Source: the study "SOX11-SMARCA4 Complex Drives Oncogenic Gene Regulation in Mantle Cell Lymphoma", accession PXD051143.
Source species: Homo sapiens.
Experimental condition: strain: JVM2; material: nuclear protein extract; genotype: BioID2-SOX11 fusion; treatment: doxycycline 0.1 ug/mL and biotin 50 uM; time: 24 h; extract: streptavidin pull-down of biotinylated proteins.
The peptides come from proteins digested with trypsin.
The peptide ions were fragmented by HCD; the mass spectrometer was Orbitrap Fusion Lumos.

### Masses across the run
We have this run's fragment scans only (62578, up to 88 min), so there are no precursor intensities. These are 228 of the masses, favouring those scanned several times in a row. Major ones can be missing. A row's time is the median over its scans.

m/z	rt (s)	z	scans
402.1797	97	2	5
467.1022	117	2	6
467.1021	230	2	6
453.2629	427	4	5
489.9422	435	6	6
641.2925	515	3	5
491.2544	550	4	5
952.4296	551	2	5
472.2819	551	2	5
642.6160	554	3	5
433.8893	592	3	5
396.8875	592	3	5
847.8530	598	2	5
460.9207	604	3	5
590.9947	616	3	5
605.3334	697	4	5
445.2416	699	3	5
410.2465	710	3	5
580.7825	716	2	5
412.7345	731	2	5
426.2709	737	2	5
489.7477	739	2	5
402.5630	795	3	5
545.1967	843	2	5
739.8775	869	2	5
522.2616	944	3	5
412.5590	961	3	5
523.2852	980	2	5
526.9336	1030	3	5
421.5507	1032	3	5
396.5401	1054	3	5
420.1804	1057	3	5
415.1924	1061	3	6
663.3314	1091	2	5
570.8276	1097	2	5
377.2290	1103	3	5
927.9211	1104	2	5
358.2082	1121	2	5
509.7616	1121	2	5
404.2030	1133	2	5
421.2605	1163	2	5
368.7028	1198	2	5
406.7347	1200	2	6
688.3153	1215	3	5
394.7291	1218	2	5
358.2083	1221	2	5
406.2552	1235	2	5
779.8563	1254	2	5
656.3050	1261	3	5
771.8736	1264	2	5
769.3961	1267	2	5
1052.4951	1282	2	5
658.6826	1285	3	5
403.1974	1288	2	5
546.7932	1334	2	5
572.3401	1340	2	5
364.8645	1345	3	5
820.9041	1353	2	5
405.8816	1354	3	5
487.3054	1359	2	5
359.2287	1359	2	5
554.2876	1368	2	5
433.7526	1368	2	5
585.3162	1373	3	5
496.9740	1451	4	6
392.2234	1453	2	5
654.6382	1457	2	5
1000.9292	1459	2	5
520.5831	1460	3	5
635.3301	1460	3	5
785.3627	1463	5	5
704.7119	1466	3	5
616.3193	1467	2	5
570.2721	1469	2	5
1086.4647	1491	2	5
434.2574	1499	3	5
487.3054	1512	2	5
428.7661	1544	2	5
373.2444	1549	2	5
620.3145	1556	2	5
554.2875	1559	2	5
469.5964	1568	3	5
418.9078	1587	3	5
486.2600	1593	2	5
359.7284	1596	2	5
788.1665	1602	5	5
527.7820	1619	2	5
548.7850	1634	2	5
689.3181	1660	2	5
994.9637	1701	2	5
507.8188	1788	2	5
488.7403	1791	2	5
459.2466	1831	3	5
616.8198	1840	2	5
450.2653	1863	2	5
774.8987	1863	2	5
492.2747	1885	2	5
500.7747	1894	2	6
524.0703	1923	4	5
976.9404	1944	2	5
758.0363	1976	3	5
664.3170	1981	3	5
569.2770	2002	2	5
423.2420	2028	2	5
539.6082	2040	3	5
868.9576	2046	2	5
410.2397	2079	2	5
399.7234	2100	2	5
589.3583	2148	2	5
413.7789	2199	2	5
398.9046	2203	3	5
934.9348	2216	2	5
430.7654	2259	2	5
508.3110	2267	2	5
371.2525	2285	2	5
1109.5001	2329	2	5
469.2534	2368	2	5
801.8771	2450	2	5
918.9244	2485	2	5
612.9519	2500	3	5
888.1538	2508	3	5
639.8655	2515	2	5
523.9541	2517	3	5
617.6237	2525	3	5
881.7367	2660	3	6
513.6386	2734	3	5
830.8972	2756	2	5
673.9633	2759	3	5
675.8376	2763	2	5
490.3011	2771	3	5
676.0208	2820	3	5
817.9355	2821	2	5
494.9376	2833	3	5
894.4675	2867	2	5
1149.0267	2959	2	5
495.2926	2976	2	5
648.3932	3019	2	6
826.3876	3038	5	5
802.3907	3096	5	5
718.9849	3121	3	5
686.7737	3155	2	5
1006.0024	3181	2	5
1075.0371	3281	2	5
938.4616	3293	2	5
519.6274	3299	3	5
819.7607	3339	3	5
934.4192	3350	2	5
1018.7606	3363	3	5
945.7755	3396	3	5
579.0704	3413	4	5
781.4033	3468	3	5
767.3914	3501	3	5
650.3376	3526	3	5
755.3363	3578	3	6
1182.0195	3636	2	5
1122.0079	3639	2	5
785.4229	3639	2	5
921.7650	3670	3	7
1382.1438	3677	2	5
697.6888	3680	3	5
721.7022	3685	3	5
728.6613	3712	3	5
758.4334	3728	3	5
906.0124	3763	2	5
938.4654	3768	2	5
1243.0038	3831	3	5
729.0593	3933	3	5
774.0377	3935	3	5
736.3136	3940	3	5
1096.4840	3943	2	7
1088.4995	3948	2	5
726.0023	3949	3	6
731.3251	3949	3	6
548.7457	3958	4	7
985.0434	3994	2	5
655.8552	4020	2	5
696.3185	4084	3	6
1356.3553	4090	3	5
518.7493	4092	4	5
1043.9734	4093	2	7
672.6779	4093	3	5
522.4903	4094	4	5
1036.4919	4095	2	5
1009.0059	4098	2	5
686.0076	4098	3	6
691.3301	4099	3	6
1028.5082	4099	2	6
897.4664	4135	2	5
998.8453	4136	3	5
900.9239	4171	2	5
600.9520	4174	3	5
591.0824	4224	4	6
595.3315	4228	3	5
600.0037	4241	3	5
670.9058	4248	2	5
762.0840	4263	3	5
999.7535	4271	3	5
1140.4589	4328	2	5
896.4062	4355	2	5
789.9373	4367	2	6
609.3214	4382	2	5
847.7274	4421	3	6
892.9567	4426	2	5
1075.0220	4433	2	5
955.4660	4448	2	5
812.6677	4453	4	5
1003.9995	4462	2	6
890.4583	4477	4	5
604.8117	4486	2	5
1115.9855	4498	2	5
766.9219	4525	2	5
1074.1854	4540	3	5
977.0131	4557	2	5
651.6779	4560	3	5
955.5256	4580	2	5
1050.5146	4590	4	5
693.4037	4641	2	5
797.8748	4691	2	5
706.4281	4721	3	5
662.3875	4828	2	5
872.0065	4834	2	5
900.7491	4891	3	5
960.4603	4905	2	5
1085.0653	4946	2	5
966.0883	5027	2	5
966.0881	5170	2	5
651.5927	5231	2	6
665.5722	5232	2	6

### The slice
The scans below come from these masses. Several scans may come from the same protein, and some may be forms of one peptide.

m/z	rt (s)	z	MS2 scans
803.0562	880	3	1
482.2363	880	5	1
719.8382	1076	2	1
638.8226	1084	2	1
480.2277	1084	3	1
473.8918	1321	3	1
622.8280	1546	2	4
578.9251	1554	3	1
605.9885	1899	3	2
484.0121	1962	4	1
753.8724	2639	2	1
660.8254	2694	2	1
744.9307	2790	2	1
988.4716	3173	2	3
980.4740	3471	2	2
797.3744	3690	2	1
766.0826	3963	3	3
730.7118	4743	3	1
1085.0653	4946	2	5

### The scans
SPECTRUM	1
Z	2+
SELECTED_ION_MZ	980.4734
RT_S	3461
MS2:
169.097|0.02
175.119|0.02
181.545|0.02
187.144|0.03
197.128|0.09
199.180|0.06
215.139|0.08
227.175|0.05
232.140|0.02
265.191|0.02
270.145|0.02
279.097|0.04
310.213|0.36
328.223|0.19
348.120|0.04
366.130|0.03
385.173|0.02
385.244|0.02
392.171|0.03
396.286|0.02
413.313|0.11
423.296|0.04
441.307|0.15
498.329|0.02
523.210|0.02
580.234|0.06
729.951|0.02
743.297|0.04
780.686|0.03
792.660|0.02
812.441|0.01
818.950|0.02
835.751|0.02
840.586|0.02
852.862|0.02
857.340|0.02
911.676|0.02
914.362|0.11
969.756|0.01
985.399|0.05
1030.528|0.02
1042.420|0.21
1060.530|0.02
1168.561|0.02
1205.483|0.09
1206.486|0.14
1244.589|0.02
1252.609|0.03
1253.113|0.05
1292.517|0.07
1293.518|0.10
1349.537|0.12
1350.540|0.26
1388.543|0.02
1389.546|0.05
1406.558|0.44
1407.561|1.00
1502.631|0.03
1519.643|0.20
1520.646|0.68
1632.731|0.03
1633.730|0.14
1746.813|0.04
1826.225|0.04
Top candidate: ITLIIGGSYGAGNYGMC[Carbamidomethyl]GR, near certain
Ions assigned: [(175.119, "y1"), (187.144, "a2"), (197.128, "b2-H2O"), (199.180, "internal LI-CO"), (215.139, "b2"), (227.175, "internal LI"), (232.140, "y2"), (310.213, "b3-H2O"), (328.223, "b3"), (392.171, "y3"), (413.313, "a4"), (423.296, "b4-H2O"), (441.307, "b4"), (523.210, "y4"), (580.234, "y5"), (743.297, "y6"), (857.340, "y7"), (914.362, "y8"), (985.399, "y9"), (1042.420, "y10"), (1205.483, "y11"), (1206.486, "y11 isotope"), (1292.517, "y12"), (1293.518, "y12 isotope"), (1349.537, "y13"), (1388.543, "y14-H2O"), (1406.558, "y14"), (1519.643, "y15"), (1632.731, "y16")]

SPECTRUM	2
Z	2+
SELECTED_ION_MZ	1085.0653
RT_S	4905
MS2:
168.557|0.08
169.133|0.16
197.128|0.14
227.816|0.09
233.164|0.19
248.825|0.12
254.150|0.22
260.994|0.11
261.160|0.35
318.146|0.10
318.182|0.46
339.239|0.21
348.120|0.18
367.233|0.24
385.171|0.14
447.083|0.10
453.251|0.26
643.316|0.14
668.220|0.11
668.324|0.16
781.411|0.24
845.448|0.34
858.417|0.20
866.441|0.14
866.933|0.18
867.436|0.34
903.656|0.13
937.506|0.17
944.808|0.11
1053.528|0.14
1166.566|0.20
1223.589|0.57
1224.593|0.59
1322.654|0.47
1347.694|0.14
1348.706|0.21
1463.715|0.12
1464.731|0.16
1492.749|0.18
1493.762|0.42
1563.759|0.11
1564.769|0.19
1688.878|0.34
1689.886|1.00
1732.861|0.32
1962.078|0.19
Top candidate: IFGYPVGIVGNN[Deamidated]GVLFSESAK, very likely / IFGYPVGIVGN[Deamidated]NGVLFSESAK, long shot
Same sequence; the site is what is uncertain.
Ions assigned (first sequence): [(233.164, "a2"), (254.150, "internal PVG"), (261.160, "b2"), (318.146, "internal GYP"), (318.182, "b3"), (367.233, "internal PVGI"), (668.324, "y6"), (781.411, "y7"), (937.506, "y9"), (1166.566, "y11"), (1223.589, "y12"), (1224.593, "y12 isotope"), (1322.654, "y13"), (1492.749, "y15"), (1688.878, "y17")]

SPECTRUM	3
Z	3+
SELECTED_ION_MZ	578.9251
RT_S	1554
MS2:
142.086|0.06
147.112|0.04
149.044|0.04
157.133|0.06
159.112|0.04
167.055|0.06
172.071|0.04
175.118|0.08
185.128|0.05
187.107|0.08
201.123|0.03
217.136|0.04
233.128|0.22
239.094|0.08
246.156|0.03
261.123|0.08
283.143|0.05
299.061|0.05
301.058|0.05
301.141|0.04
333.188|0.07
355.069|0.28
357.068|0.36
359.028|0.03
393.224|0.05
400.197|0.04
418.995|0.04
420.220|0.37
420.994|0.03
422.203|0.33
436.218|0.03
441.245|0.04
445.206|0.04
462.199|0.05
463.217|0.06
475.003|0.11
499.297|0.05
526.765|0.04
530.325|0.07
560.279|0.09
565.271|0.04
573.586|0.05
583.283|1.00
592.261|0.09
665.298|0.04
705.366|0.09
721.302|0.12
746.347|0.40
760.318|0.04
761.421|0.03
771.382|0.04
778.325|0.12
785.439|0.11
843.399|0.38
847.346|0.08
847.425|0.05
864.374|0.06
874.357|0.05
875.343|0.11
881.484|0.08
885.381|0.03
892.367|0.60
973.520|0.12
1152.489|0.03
Top candidate: K[Carboxymethyl]FEEEGNPYYSSAR, likely
Ions assigned: [(159.112, "a1"), (172.071, "internal GN"), (175.118, "y1"), (233.128, "internal PY-CO"), (246.156, "y2"), (261.123, "internal PY"), (283.143, "y5-H2O++"), (333.188, "y3"), (420.220, "y4"), (422.203, "y7++"), (445.206, "b3-H2O"), (463.217, "b3"), (565.271, "y5-H2O"), (583.283, "y5"), (592.261, "b4"), (721.302, "b5"), (746.347, "y6"), (760.318, "b6-H2O"), (778.325, "b6"), (843.399, "y7"), (864.374, "a7"), (874.357, "b7-H2O"), (875.343, "b7-NH3"), (892.367, "b7"), (1152.489, "b9")]

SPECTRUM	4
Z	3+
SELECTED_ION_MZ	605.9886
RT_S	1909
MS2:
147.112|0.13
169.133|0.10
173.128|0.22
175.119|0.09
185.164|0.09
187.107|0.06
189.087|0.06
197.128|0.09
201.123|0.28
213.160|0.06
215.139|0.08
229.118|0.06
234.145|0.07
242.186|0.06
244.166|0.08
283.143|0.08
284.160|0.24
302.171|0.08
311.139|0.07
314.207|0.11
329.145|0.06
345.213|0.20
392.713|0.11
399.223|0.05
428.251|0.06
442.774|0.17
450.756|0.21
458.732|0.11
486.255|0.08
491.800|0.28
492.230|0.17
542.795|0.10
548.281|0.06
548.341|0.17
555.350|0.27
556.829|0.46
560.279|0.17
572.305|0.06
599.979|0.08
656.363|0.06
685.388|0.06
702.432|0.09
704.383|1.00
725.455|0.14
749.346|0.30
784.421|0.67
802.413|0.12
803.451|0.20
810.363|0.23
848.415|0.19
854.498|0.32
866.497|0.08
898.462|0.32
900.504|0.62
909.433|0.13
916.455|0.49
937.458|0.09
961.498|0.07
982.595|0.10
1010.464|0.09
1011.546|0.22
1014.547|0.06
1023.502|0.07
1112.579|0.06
Top candidate: IKELASC[Carbamidomethyl]NPVVLEESK, near certain
Ions assigned: [(147.112, "y1"), (234.145, "y2"), (242.186, "b2"), (450.756, "y8++"), (458.732, "b8++"), (492.230, "y4"), (548.281, "b10-NH3++"), (555.350, "b5"), (704.383, "y6"), (802.413, "b7"), (803.451, "y7"), (900.504, "y8"), (916.455, "b8"), (1014.547, "y9"), (1112.579, "b10")]

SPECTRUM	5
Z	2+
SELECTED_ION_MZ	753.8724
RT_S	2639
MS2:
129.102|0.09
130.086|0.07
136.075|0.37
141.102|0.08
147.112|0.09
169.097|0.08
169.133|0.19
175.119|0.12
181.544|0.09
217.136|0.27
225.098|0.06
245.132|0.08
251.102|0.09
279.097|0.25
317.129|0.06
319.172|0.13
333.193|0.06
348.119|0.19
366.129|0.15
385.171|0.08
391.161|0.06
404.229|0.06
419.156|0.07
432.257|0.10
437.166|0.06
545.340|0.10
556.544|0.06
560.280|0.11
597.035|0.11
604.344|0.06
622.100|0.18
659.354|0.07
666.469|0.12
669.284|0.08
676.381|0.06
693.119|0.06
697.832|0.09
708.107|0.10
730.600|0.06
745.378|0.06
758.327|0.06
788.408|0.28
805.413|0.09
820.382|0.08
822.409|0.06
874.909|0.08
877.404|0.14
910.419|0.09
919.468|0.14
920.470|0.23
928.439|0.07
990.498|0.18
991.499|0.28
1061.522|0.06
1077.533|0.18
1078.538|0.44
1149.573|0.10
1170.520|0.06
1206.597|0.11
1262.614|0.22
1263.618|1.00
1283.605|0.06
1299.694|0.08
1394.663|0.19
Top candidate: IMGGASANEMLLSGR, near certain
Ions assigned: [(175.119, "y1"), (217.136, "a2"), (245.132, "b2"), (317.129, "internal MGGA"), (319.172, "y3"), (432.257, "y4"), (545.340, "y5"), (659.354, "y6-NH3"), (676.381, "y6"), (919.468, "y8"), (990.498, "y9"), (1077.533, "y10"), (1262.614, "y13")]

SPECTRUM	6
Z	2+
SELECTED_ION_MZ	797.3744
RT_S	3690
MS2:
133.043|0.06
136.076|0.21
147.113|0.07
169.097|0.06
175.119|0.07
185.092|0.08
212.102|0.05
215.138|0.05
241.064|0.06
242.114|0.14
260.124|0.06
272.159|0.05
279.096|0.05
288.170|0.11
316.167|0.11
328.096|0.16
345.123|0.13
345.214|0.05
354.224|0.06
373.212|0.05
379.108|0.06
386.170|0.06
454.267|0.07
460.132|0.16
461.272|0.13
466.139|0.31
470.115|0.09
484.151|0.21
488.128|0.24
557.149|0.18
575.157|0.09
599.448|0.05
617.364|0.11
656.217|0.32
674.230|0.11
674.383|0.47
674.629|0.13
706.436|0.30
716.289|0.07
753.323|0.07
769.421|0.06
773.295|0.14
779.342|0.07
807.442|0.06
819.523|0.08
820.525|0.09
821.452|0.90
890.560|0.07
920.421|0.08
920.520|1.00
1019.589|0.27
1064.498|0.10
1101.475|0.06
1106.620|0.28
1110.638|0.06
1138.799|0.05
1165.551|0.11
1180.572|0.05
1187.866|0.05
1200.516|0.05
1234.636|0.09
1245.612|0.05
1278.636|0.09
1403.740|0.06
Top candidate: C[Pyro-carbamidomethyl]PSC[Carbamidomethyl]SVVFGGVNSIK, likely
Ions assigned: [(133.043, "immonium C(cam)"), (147.113, "y1"), (185.092, "internal PS"), (241.064, "b2"), (328.096, "b3"), (345.123, "internal PSC[Carbamidomethyl]"), (460.132, "a4"), (461.272, "y4"), (470.115, "b4-H2O"), (488.128, "b4"), (557.149, "b5-H2O"), (575.157, "b5"), (617.364, "y6"), (656.217, "b6-H2O"), (674.230, "b6"), (674.383, "y7"), (773.295, "b7"), (821.452, "y8"), (920.520, "y9"), (1019.589, "y10"), (1106.620, "y11")]

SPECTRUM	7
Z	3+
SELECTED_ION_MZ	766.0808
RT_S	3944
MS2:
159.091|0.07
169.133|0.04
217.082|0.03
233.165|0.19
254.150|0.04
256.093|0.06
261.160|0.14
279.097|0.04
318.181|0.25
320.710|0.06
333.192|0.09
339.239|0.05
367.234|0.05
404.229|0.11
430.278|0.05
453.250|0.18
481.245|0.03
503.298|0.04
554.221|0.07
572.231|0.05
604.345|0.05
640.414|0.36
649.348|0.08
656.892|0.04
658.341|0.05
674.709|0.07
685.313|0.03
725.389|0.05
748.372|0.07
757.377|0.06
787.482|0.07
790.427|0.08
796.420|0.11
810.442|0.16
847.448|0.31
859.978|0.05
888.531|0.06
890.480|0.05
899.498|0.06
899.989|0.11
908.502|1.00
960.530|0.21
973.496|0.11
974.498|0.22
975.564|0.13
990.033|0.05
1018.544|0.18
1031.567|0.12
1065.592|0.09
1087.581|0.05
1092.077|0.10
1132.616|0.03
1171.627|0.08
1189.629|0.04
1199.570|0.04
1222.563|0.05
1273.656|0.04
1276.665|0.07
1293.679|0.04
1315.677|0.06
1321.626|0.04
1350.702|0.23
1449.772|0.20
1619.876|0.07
Compared with scan 2, the neutral mass is about 127.10 Da heavier. The peaks in common include that scan's b2 and b3. Shifted by that mass: that scan's y11 to 1293.679 (y12 here), y12 to 1350.702 (y13 here), y13 to 1449.772 (y14 here), y15 to 1619.876 (y16 here).
Top candidate: IFGYPVGIVGNNGVLFSESAKK, near certain
Ions assigned: [(217.082, "internal SE"), (233.165, "a2"), (254.150, "internal PVG"), (261.160, "b2"), (318.181, "b3"), (367.234, "internal PVGI"), (453.250, "a4"), (481.245, "b4"), (649.348, "y6"), (725.389, "y14++"), (796.420, "y7"), (810.442, "y16++"), (859.978, "y17++"), (899.498, "y18-H2O++"), (899.989, "y18-NH3++"), (908.502, "y18++"), (990.033, "y19++"), (1018.544, "y20++"), (1065.592, "y10"), (1092.077, "y21++"), (1293.679, "y12"), (1350.702, "y13"), (1449.772, "y14"), (1619.876, "y16")]

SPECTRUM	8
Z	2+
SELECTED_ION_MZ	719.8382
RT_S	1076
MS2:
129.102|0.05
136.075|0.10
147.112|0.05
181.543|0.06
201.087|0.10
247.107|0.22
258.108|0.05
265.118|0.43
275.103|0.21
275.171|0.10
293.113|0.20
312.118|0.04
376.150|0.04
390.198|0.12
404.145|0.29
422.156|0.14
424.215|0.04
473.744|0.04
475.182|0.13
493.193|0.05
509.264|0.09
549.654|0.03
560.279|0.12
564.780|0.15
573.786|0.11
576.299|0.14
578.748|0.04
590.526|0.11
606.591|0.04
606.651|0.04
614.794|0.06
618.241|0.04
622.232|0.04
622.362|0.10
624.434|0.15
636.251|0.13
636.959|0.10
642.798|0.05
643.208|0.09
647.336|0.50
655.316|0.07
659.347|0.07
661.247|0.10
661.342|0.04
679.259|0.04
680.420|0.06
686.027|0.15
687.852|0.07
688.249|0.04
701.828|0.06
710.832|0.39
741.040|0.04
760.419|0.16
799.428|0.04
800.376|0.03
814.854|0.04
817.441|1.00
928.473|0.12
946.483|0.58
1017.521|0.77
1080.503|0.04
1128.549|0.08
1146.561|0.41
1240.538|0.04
Top candidate: EYEAEGIAK[Carboxymethyl]DGAK, likely
Ions assigned: [(129.102, "y1-H2O"), (136.075, "immonium Y"), (147.112, "y1"), (201.087, "internal EA"), (258.108, "internal AEG"), (265.118, "a2"), (275.103, "b2-H2O"), (275.171, "y3"), (293.113, "b2"), (390.198, "y4"), (404.145, "b3-H2O"), (422.156, "b3"), (473.744, "y9++"), (475.182, "b4-H2O"), (493.193, "b4"), (509.264, "y10++"), (564.780, "y11-H2O++"), (573.786, "y11++"), (576.299, "y5"), (622.232, "b5"), (647.336, "y6"), (655.316, "y12++"), (661.247, "b6-H2O"), (679.259, "b6"), (710.832, "parent-H2O++"), (760.419, "y7"), (799.428, "y8-H2O"), (817.441, "y8"), (928.473, "y9-H2O"), (946.483, "y9"), (1017.521, "y10"), (1128.549, "y11-H2O"), (1146.561, "y11")]

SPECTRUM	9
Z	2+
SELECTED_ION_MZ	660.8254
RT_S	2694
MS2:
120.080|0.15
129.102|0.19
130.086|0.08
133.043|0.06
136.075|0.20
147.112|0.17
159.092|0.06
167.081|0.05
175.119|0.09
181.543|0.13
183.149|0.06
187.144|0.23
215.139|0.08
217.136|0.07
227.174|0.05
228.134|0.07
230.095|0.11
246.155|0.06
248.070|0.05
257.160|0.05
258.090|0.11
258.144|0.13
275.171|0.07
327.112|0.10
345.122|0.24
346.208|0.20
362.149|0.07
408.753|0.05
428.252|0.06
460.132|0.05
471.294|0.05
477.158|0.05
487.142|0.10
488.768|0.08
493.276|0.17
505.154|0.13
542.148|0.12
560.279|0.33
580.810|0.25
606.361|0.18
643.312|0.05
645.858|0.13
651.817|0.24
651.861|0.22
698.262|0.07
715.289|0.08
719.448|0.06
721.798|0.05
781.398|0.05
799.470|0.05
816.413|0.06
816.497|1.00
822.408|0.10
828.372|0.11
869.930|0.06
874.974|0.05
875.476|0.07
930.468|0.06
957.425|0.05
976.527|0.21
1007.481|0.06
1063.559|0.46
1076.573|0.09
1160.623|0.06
Top candidate: C[Carbamidomethyl]PSC[Carbamidomethyl]PLLFAQK, near certain
Ions assigned: [(120.080, "immonium F"), (129.102, "y1-H2O"), (130.086, "y1-NH3"), (133.043, "a1"), (147.112, "y1"), (227.174, "internal LL"), (230.095, "a2"), (248.070, "internal SC[Carbamidomethyl]"), (257.160, "y2-H2O"), (258.090, "b2"), (258.144, "y2-NH3"), (275.171, "y2"), (327.112, "b3-H2O"), (345.122, "b3"), (346.208, "y3"), (408.753, "y7++"), (471.294, "internal PLLF"), (477.158, "a4"), (487.142, "b4-H2O"), (488.768, "y8++"), (493.276, "y4"), (505.154, "b4"), (580.810, "y10++"), (606.361, "y5"), (651.817, "parent-H2O++"), (715.289, "b6"), (719.448, "y6"), (799.470, "y7-NH3"), (816.497, "y7"), (828.372, "b7"), (957.425, "b8-H2O"), (976.527, "y8"), (1063.559, "y9"), (1160.623, "y10")]

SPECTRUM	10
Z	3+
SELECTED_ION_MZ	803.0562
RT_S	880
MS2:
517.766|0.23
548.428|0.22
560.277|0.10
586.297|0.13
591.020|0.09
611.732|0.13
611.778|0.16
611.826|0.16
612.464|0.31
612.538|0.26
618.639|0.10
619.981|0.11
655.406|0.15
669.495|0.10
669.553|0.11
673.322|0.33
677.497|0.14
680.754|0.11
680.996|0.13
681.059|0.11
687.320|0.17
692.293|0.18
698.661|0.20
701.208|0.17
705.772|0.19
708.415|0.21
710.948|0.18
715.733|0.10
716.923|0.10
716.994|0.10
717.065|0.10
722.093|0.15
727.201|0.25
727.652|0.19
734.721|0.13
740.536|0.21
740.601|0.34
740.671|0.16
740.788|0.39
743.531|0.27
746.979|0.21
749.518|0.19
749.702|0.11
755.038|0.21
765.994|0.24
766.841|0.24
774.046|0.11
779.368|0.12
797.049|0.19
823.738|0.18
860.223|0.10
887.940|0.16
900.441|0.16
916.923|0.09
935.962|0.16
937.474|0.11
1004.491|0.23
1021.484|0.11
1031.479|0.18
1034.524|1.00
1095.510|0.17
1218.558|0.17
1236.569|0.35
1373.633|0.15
Top candidate: SGPSAHAHLYSQHPSFQTQQAK, near certain
Ions assigned: [(517.766, "y9++"), (586.297, "y10++"), (687.320, "b13++"), (755.038, "y20+++"), (774.046, "y21+++"), (779.368, "b15++"), (797.049, "parent-H2O+++"), (900.441, "y15++"), (916.923, "b17++"), (935.962, "y16++"), (937.474, "y8"), (1004.491, "y17++"), (1021.484, "b10"), (1031.479, "b19++"), (1034.524, "y9"), (1095.510, "b20++"), (1218.558, "b12-H2O"), (1236.569, "b12"), (1373.633, "b13")]

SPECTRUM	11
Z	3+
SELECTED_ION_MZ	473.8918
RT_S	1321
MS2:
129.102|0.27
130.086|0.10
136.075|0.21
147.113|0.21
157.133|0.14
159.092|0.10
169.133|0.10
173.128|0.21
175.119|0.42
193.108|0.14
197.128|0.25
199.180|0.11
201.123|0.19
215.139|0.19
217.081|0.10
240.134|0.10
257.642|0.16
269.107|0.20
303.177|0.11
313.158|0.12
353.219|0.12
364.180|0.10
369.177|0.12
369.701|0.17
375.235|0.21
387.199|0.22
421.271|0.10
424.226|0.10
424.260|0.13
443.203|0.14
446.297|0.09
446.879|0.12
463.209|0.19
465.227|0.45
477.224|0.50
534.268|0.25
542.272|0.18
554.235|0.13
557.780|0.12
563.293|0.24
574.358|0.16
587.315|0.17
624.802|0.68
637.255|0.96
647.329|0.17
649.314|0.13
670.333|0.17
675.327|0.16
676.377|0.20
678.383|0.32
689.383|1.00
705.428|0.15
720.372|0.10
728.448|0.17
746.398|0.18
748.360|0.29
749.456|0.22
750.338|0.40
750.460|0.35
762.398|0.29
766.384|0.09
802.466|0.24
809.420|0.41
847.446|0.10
Top candidate: GTHFVQLC[Carbamidomethyl]C[Propionamide]QR, very likely
Ions assigned: [(175.119, "y1"), (303.177, "y2"), (443.203, "b4"), (477.224, "y3"), (542.272, "b5"), (637.255, "y4"), (670.333, "b6"), (750.338, "y5"), (766.384, "b7-NH3")]

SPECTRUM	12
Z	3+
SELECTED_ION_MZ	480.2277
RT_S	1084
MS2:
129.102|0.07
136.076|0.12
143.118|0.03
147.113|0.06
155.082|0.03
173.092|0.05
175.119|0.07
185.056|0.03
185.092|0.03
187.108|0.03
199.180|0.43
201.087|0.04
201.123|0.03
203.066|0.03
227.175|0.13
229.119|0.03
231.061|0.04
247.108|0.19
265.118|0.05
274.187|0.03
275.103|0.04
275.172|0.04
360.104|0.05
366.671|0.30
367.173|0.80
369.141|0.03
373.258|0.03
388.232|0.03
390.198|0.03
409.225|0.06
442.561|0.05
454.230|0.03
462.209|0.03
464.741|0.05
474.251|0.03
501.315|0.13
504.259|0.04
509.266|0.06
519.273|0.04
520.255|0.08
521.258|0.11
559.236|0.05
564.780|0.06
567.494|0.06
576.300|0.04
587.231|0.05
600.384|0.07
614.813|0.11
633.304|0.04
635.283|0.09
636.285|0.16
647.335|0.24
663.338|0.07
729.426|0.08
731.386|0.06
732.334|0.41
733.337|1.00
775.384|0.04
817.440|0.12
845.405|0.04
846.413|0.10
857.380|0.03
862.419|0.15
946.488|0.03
Top candidate: EYEAEGIAK[Carboxymethyl]DGAK, likely
Ions assigned: [(129.102, "y1-H2O"), (136.076, "immonium Y"), (147.113, "y1"), (201.123, "y2-NH3"), (265.118, "a2"), (275.103, "b2-H2O"), (275.172, "y3"), (390.198, "y4"), (409.225, "y8++"), (464.741, "y9-H2O++"), (509.266, "y10++"), (564.780, "y11-H2O++"), (576.300, "y5"), (647.335, "y6"), (817.440, "y8"), (946.488, "y9")]

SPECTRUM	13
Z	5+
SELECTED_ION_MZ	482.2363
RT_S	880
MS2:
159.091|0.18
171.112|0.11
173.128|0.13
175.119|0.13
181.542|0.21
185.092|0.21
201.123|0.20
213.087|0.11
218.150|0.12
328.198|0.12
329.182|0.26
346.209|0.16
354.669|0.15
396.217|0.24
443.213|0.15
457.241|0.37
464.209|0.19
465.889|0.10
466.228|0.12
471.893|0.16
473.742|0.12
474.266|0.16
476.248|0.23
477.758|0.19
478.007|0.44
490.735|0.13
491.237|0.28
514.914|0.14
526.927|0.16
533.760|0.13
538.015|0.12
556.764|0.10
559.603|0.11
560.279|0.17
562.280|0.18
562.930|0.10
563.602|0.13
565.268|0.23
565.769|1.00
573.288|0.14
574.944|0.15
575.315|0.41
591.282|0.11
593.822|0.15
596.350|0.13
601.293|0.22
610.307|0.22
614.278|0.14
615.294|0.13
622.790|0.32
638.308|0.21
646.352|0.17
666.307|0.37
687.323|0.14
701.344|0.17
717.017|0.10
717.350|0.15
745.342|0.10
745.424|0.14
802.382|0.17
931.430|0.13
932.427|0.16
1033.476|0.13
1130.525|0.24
Top candidate: SGPSAHAHLYSQHPSFQTQQAK, very likely
Ions assigned: [(201.123, "y2-NH3"), (218.150, "y2"), (328.198, "y3-H2O"), (329.182, "y3-NH3"), (346.209, "y3"), (457.241, "y4-NH3"), (474.266, "y4"), (575.315, "y5"), (687.323, "b13++"), (745.342, "b8")]

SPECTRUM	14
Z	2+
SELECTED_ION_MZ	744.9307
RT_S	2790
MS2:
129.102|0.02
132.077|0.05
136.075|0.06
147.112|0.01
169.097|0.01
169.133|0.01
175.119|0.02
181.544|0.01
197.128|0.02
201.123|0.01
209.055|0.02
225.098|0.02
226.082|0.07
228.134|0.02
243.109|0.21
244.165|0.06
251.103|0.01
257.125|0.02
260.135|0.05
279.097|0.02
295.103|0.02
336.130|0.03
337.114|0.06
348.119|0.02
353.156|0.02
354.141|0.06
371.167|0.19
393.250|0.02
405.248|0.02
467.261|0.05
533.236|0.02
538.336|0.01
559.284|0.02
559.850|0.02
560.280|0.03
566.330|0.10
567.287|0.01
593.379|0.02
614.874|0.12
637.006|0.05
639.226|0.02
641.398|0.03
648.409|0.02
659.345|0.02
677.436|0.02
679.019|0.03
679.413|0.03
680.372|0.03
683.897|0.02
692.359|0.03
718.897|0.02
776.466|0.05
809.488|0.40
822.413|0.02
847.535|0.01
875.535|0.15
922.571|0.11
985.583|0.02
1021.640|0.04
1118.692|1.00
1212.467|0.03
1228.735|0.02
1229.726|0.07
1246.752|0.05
Top candidate: NQQPVLPAGLQVPK, near certain
Ions assigned: [(129.102, "y1-H2O"), (147.112, "y1"), (169.097, "internal PA"), (169.133, "internal PV-CO"), (197.128, "internal PV"), (225.098, "b2-H2O"), (226.082, "b2-NH3"), (228.134, "internal QV"), (243.109, "b2"), (244.165, "y2"), (257.125, "internal QQ"), (353.156, "b3-H2O"), (354.141, "b3-NH3"), (371.167, "b3"), (405.248, "y8++"), (467.261, "internal PAGLQ"), (559.850, "y11++"), (566.330, "internal PAGLQV"), (567.287, "b5"), (641.398, "y6"), (680.372, "b6"), (809.488, "y8"), (922.571, "y9"), (1021.640, "y10"), (1118.692, "y11"), (1229.726, "y12-NH3"), (1246.752, "y12")]

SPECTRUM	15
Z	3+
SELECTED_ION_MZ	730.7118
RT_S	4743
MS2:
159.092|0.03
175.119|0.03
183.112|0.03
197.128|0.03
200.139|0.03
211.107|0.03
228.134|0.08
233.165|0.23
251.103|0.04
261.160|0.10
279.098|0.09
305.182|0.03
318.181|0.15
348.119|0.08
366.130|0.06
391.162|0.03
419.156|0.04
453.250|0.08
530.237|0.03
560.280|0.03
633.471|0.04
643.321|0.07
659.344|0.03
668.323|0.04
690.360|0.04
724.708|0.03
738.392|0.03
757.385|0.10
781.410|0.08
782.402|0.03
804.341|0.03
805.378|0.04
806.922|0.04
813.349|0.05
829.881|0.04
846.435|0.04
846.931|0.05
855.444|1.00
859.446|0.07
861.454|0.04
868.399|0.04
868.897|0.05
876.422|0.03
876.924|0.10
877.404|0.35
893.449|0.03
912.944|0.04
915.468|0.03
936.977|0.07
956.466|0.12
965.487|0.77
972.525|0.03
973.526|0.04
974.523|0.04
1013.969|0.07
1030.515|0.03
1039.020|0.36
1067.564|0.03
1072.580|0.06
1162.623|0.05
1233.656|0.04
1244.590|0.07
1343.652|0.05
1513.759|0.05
Top candidate: no confident match

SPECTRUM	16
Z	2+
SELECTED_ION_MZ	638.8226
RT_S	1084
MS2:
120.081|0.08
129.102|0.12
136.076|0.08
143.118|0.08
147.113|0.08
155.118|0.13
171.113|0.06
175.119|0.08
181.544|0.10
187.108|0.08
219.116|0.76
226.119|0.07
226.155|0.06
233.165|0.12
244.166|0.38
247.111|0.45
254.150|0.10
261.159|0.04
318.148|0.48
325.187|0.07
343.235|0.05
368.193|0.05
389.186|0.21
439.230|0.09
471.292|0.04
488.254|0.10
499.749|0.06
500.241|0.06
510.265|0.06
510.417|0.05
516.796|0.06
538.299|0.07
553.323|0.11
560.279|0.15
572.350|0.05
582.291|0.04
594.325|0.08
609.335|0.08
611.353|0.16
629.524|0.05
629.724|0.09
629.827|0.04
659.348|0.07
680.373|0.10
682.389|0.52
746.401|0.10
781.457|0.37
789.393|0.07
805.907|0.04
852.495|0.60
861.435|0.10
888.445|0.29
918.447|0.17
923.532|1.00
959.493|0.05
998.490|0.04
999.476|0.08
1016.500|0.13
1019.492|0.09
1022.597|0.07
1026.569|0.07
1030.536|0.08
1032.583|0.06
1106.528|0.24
Top candidate: not identified

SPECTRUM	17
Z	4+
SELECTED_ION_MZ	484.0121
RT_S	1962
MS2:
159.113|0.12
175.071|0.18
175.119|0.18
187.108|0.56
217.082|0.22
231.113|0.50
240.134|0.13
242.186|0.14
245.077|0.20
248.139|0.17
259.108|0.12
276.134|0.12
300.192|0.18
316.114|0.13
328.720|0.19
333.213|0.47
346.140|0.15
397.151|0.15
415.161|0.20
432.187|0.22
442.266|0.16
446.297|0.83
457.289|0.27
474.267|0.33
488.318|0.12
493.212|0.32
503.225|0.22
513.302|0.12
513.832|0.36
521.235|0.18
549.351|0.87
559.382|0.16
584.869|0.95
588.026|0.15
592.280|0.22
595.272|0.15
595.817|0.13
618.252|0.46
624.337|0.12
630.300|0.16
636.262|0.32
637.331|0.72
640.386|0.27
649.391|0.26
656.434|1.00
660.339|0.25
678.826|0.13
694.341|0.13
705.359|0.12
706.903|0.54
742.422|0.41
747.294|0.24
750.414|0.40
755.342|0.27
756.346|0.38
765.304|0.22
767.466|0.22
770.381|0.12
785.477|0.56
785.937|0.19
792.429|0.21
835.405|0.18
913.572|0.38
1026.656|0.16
Top candidate: QFSSADEAALKEPIIK[Carboxymethyl]K, toss-up / QFSSADEAALKEPIIKK[Carboxymethyl], long shot
Same sequence; the site is what is uncertain.
Ions assigned (first sequence): [(175.071, "internal SS"), (217.082, "internal DE-CO"), (242.186, "internal LK"), (245.077, "internal DE"), (248.139, "a2"), (259.108, "b2-NH3"), (276.134, "b2"), (300.192, "internal IK[Carboxymethyl]"), (316.114, "internal ADE"), (328.720, "y5++"), (333.213, "y2"), (346.140, "b3-NH3"), (432.187, "b4-H2O"), (442.266, "internal ALKE"), (446.297, "y3"), (457.289, "y7++"), (503.225, "b5-H2O"), (513.832, "y8++"), (521.235, "b5"), (549.351, "y9++"), (559.382, "y4"), (584.869, "y10++"), (618.252, "b6-H2O"), (630.300, "b12-H2O++"), (636.262, "b6"), (640.386, "y11-H2O++"), (649.391, "y11++"), (656.434, "y5"), (678.826, "b13-H2O++"), (706.903, "y12++"), (742.422, "y13++"), (747.294, "b7-H2O"), (765.304, "b7"), (767.466, "y6-H2O"), (785.477, "y6"), (785.937, "y14++"), (913.572, "y7"), (1026.656, "y8")]

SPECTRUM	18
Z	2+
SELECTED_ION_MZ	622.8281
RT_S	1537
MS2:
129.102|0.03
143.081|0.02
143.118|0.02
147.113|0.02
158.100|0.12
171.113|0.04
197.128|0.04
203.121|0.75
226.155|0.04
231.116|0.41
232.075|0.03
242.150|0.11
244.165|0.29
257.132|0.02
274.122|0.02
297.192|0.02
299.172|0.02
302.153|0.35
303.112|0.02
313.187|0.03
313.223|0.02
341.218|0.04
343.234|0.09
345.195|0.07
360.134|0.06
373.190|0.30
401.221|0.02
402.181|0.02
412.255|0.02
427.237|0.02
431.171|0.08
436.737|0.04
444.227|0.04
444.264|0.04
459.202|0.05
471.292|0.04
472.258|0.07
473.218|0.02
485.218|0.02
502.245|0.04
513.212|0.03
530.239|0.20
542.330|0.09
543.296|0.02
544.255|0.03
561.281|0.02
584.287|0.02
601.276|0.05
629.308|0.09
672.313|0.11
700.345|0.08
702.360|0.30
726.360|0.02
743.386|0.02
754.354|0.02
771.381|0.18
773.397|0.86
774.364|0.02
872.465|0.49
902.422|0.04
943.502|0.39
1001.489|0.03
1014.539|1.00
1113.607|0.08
Top candidate: MVAAVAC[Carbamidomethyl]AQVPK, near certain
Ions assigned: [(129.102, "y1-H2O"), (143.081, "internal AA"), (143.118, "internal VA-CO"), (147.113, "y1"), (171.113, "internal VA"), (197.128, "internal VP"), (203.121, "a2"), (226.155, "y2-H2O"), (231.116, "b2"), (232.075, "internal AC[Carbamidomethyl]"), (242.150, "internal VAA"), (244.165, "y2"), (299.172, "internal AQV"), (302.153, "b3"), (303.112, "internal AC[Carbamidomethyl]A"), (313.187, "internal AAVA"), (341.218, "internal VAAV"), (343.234, "y3"), (345.195, "a4"), (360.134, "internal C[Carbamidomethyl]AQ"), (373.190, "b4"), (402.181, "internal AVAC[Carbamidomethyl]"), (431.171, "internal AC[Carbamidomethyl]AQ"), (436.737, "y8++"), (444.264, "a5"), (459.202, "internal C[Carbamidomethyl]AQV"), (471.292, "y4"), (472.258, "b5"), (542.330, "y5"), (543.296, "b6"), (702.360, "y6"), (773.397, "y7"), (774.364, "b8"), (872.465, "y8"), (902.422, "b9"), (943.502, "y9"), (1001.489, "b10"), (1014.539, "y10"), (1113.607, "y11")]

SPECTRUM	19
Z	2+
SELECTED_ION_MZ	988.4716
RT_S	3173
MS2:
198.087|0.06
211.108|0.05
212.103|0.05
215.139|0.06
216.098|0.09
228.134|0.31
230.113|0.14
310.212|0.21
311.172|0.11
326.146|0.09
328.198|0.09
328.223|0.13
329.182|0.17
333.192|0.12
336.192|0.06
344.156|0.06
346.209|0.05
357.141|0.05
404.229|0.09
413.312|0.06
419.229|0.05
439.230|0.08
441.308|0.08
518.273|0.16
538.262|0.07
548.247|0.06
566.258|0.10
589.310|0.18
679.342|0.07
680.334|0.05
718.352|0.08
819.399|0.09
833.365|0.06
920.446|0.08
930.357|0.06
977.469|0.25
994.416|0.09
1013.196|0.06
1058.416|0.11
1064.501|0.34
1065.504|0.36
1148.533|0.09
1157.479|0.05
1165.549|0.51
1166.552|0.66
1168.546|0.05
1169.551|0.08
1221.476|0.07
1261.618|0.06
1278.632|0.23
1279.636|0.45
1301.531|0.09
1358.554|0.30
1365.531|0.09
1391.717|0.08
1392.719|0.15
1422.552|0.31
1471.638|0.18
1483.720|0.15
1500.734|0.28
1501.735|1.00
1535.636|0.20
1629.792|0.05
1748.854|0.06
Relative to scan 1, this peptide measures about 16.00 Da heavier. Shared peaks include scan 1's b2, b3 and b4. Moved by the same mass: scan 1's y8 to 930.357, y10 to 1058.416, y11 to 1221.476, y13 to 1365.531, y14 to 1422.552.
Top candidate: ITLIIGGSYGAGNYGM[Oxidation]C[Carbamidomethyl]GR, very likely
Ions assigned: [(215.139, "b2"), (310.212, "b3-H2O"), (328.223, "b3"), (413.312, "a4"), (441.308, "b4"), (930.357, "y8"), (994.416, "y10-CH4SO"), (1058.416, "y10"), (1157.479, "y11-CH4SO"), (1221.476, "y11"), (1301.531, "y13-CH4SO"), (1358.554, "y14-CH4SO"), (1365.531, "y13"), (1422.552, "y14"), (1471.638, "y15-CH4SO"), (1535.636, "y15")]

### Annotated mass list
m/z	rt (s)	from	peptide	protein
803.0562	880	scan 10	SGPSAHAHLYSQHPSFQTQQAK	ZNF687
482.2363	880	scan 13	SGPSAHAHLYSQHPSFQTQQAK	ZNF687
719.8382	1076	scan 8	EYEAEGIAK[Carboxymethyl]DGAK (uncertain)	MCCC2, if the peptide is right
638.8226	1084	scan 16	unlabelled	-
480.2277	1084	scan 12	EYEAEGIAK[Carboxymethyl]DGAK (uncertain)	MCCC2, if the peptide is right
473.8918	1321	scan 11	GTHFVQLC[Carbamidomethyl]C[Propionamide]QR	MCCC2
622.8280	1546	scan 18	MVAAVAC[Carbamidomethyl]AQVPK	MCCC2
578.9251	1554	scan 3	K[Carboxymethyl]FEEEGNPYYSSAR (uncertain)	MCCC2, if the peptide is right
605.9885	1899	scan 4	IKELASC[Carbamidomethyl]NPVVLEESK	CDYL
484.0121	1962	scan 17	QFSSADEAALKEPIIK[Carboxymethyl]K (uncertain)	MCCC2, if the peptide is right
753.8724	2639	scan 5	IMGGASANEMLLSGR	CDYL
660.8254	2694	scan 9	C[Carbamidomethyl]PSC[Carbamidomethyl]PLLFAQK	ZNF687
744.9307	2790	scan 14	NQQPVLPAGLQVPK	EXOSC10
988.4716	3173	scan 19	ITLIIGGSYGAGNYGM[Oxidation]C[Carbamidomethyl]GR	MCCC2
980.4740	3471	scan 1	ITLIIGGSYGAGNYGMC[Carbamidomethyl]GR	MCCC2
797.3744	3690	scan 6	C[Pyro-carbamidomethyl]PSC[Carbamidomethyl]SVVFGGVNSIK (uncertain)	ZNF687, if the peptide is right
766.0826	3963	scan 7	IFGYPVGIVGNNGVLFSESAKK	MCCC2
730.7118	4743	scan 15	unlabelled	-
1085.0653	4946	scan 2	IFGYPVGIVGNN[Deamidated]GVLFSESAK (site uncertain)	MCCC2

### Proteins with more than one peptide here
- Scans 1, 2, 7, 11, 18 and 19: 5 peptides of Methylcrotonoyl-CoA carboxylase beta chain, mitochondrial (MCCC2, Q9HCC0). These scans cover residues 362-394 and 425-455 of its 563 residues. Scans 3, 8, 12 and 17 may belong here too.
- Scans 4 and 5: 2 peptides of Chromodomain Y-like protein (CDYL, Q9Y232). These scans cover residues 493-507 and 537-552 of its 598 residues.
- Scans 9, 10 and 13: 2 peptides of Zinc finger protein 687 (ZNF687, Q8N1G0). These scans cover residues 803-824 and 860-870 of its 1237 residues. Scan 6 may belong here too.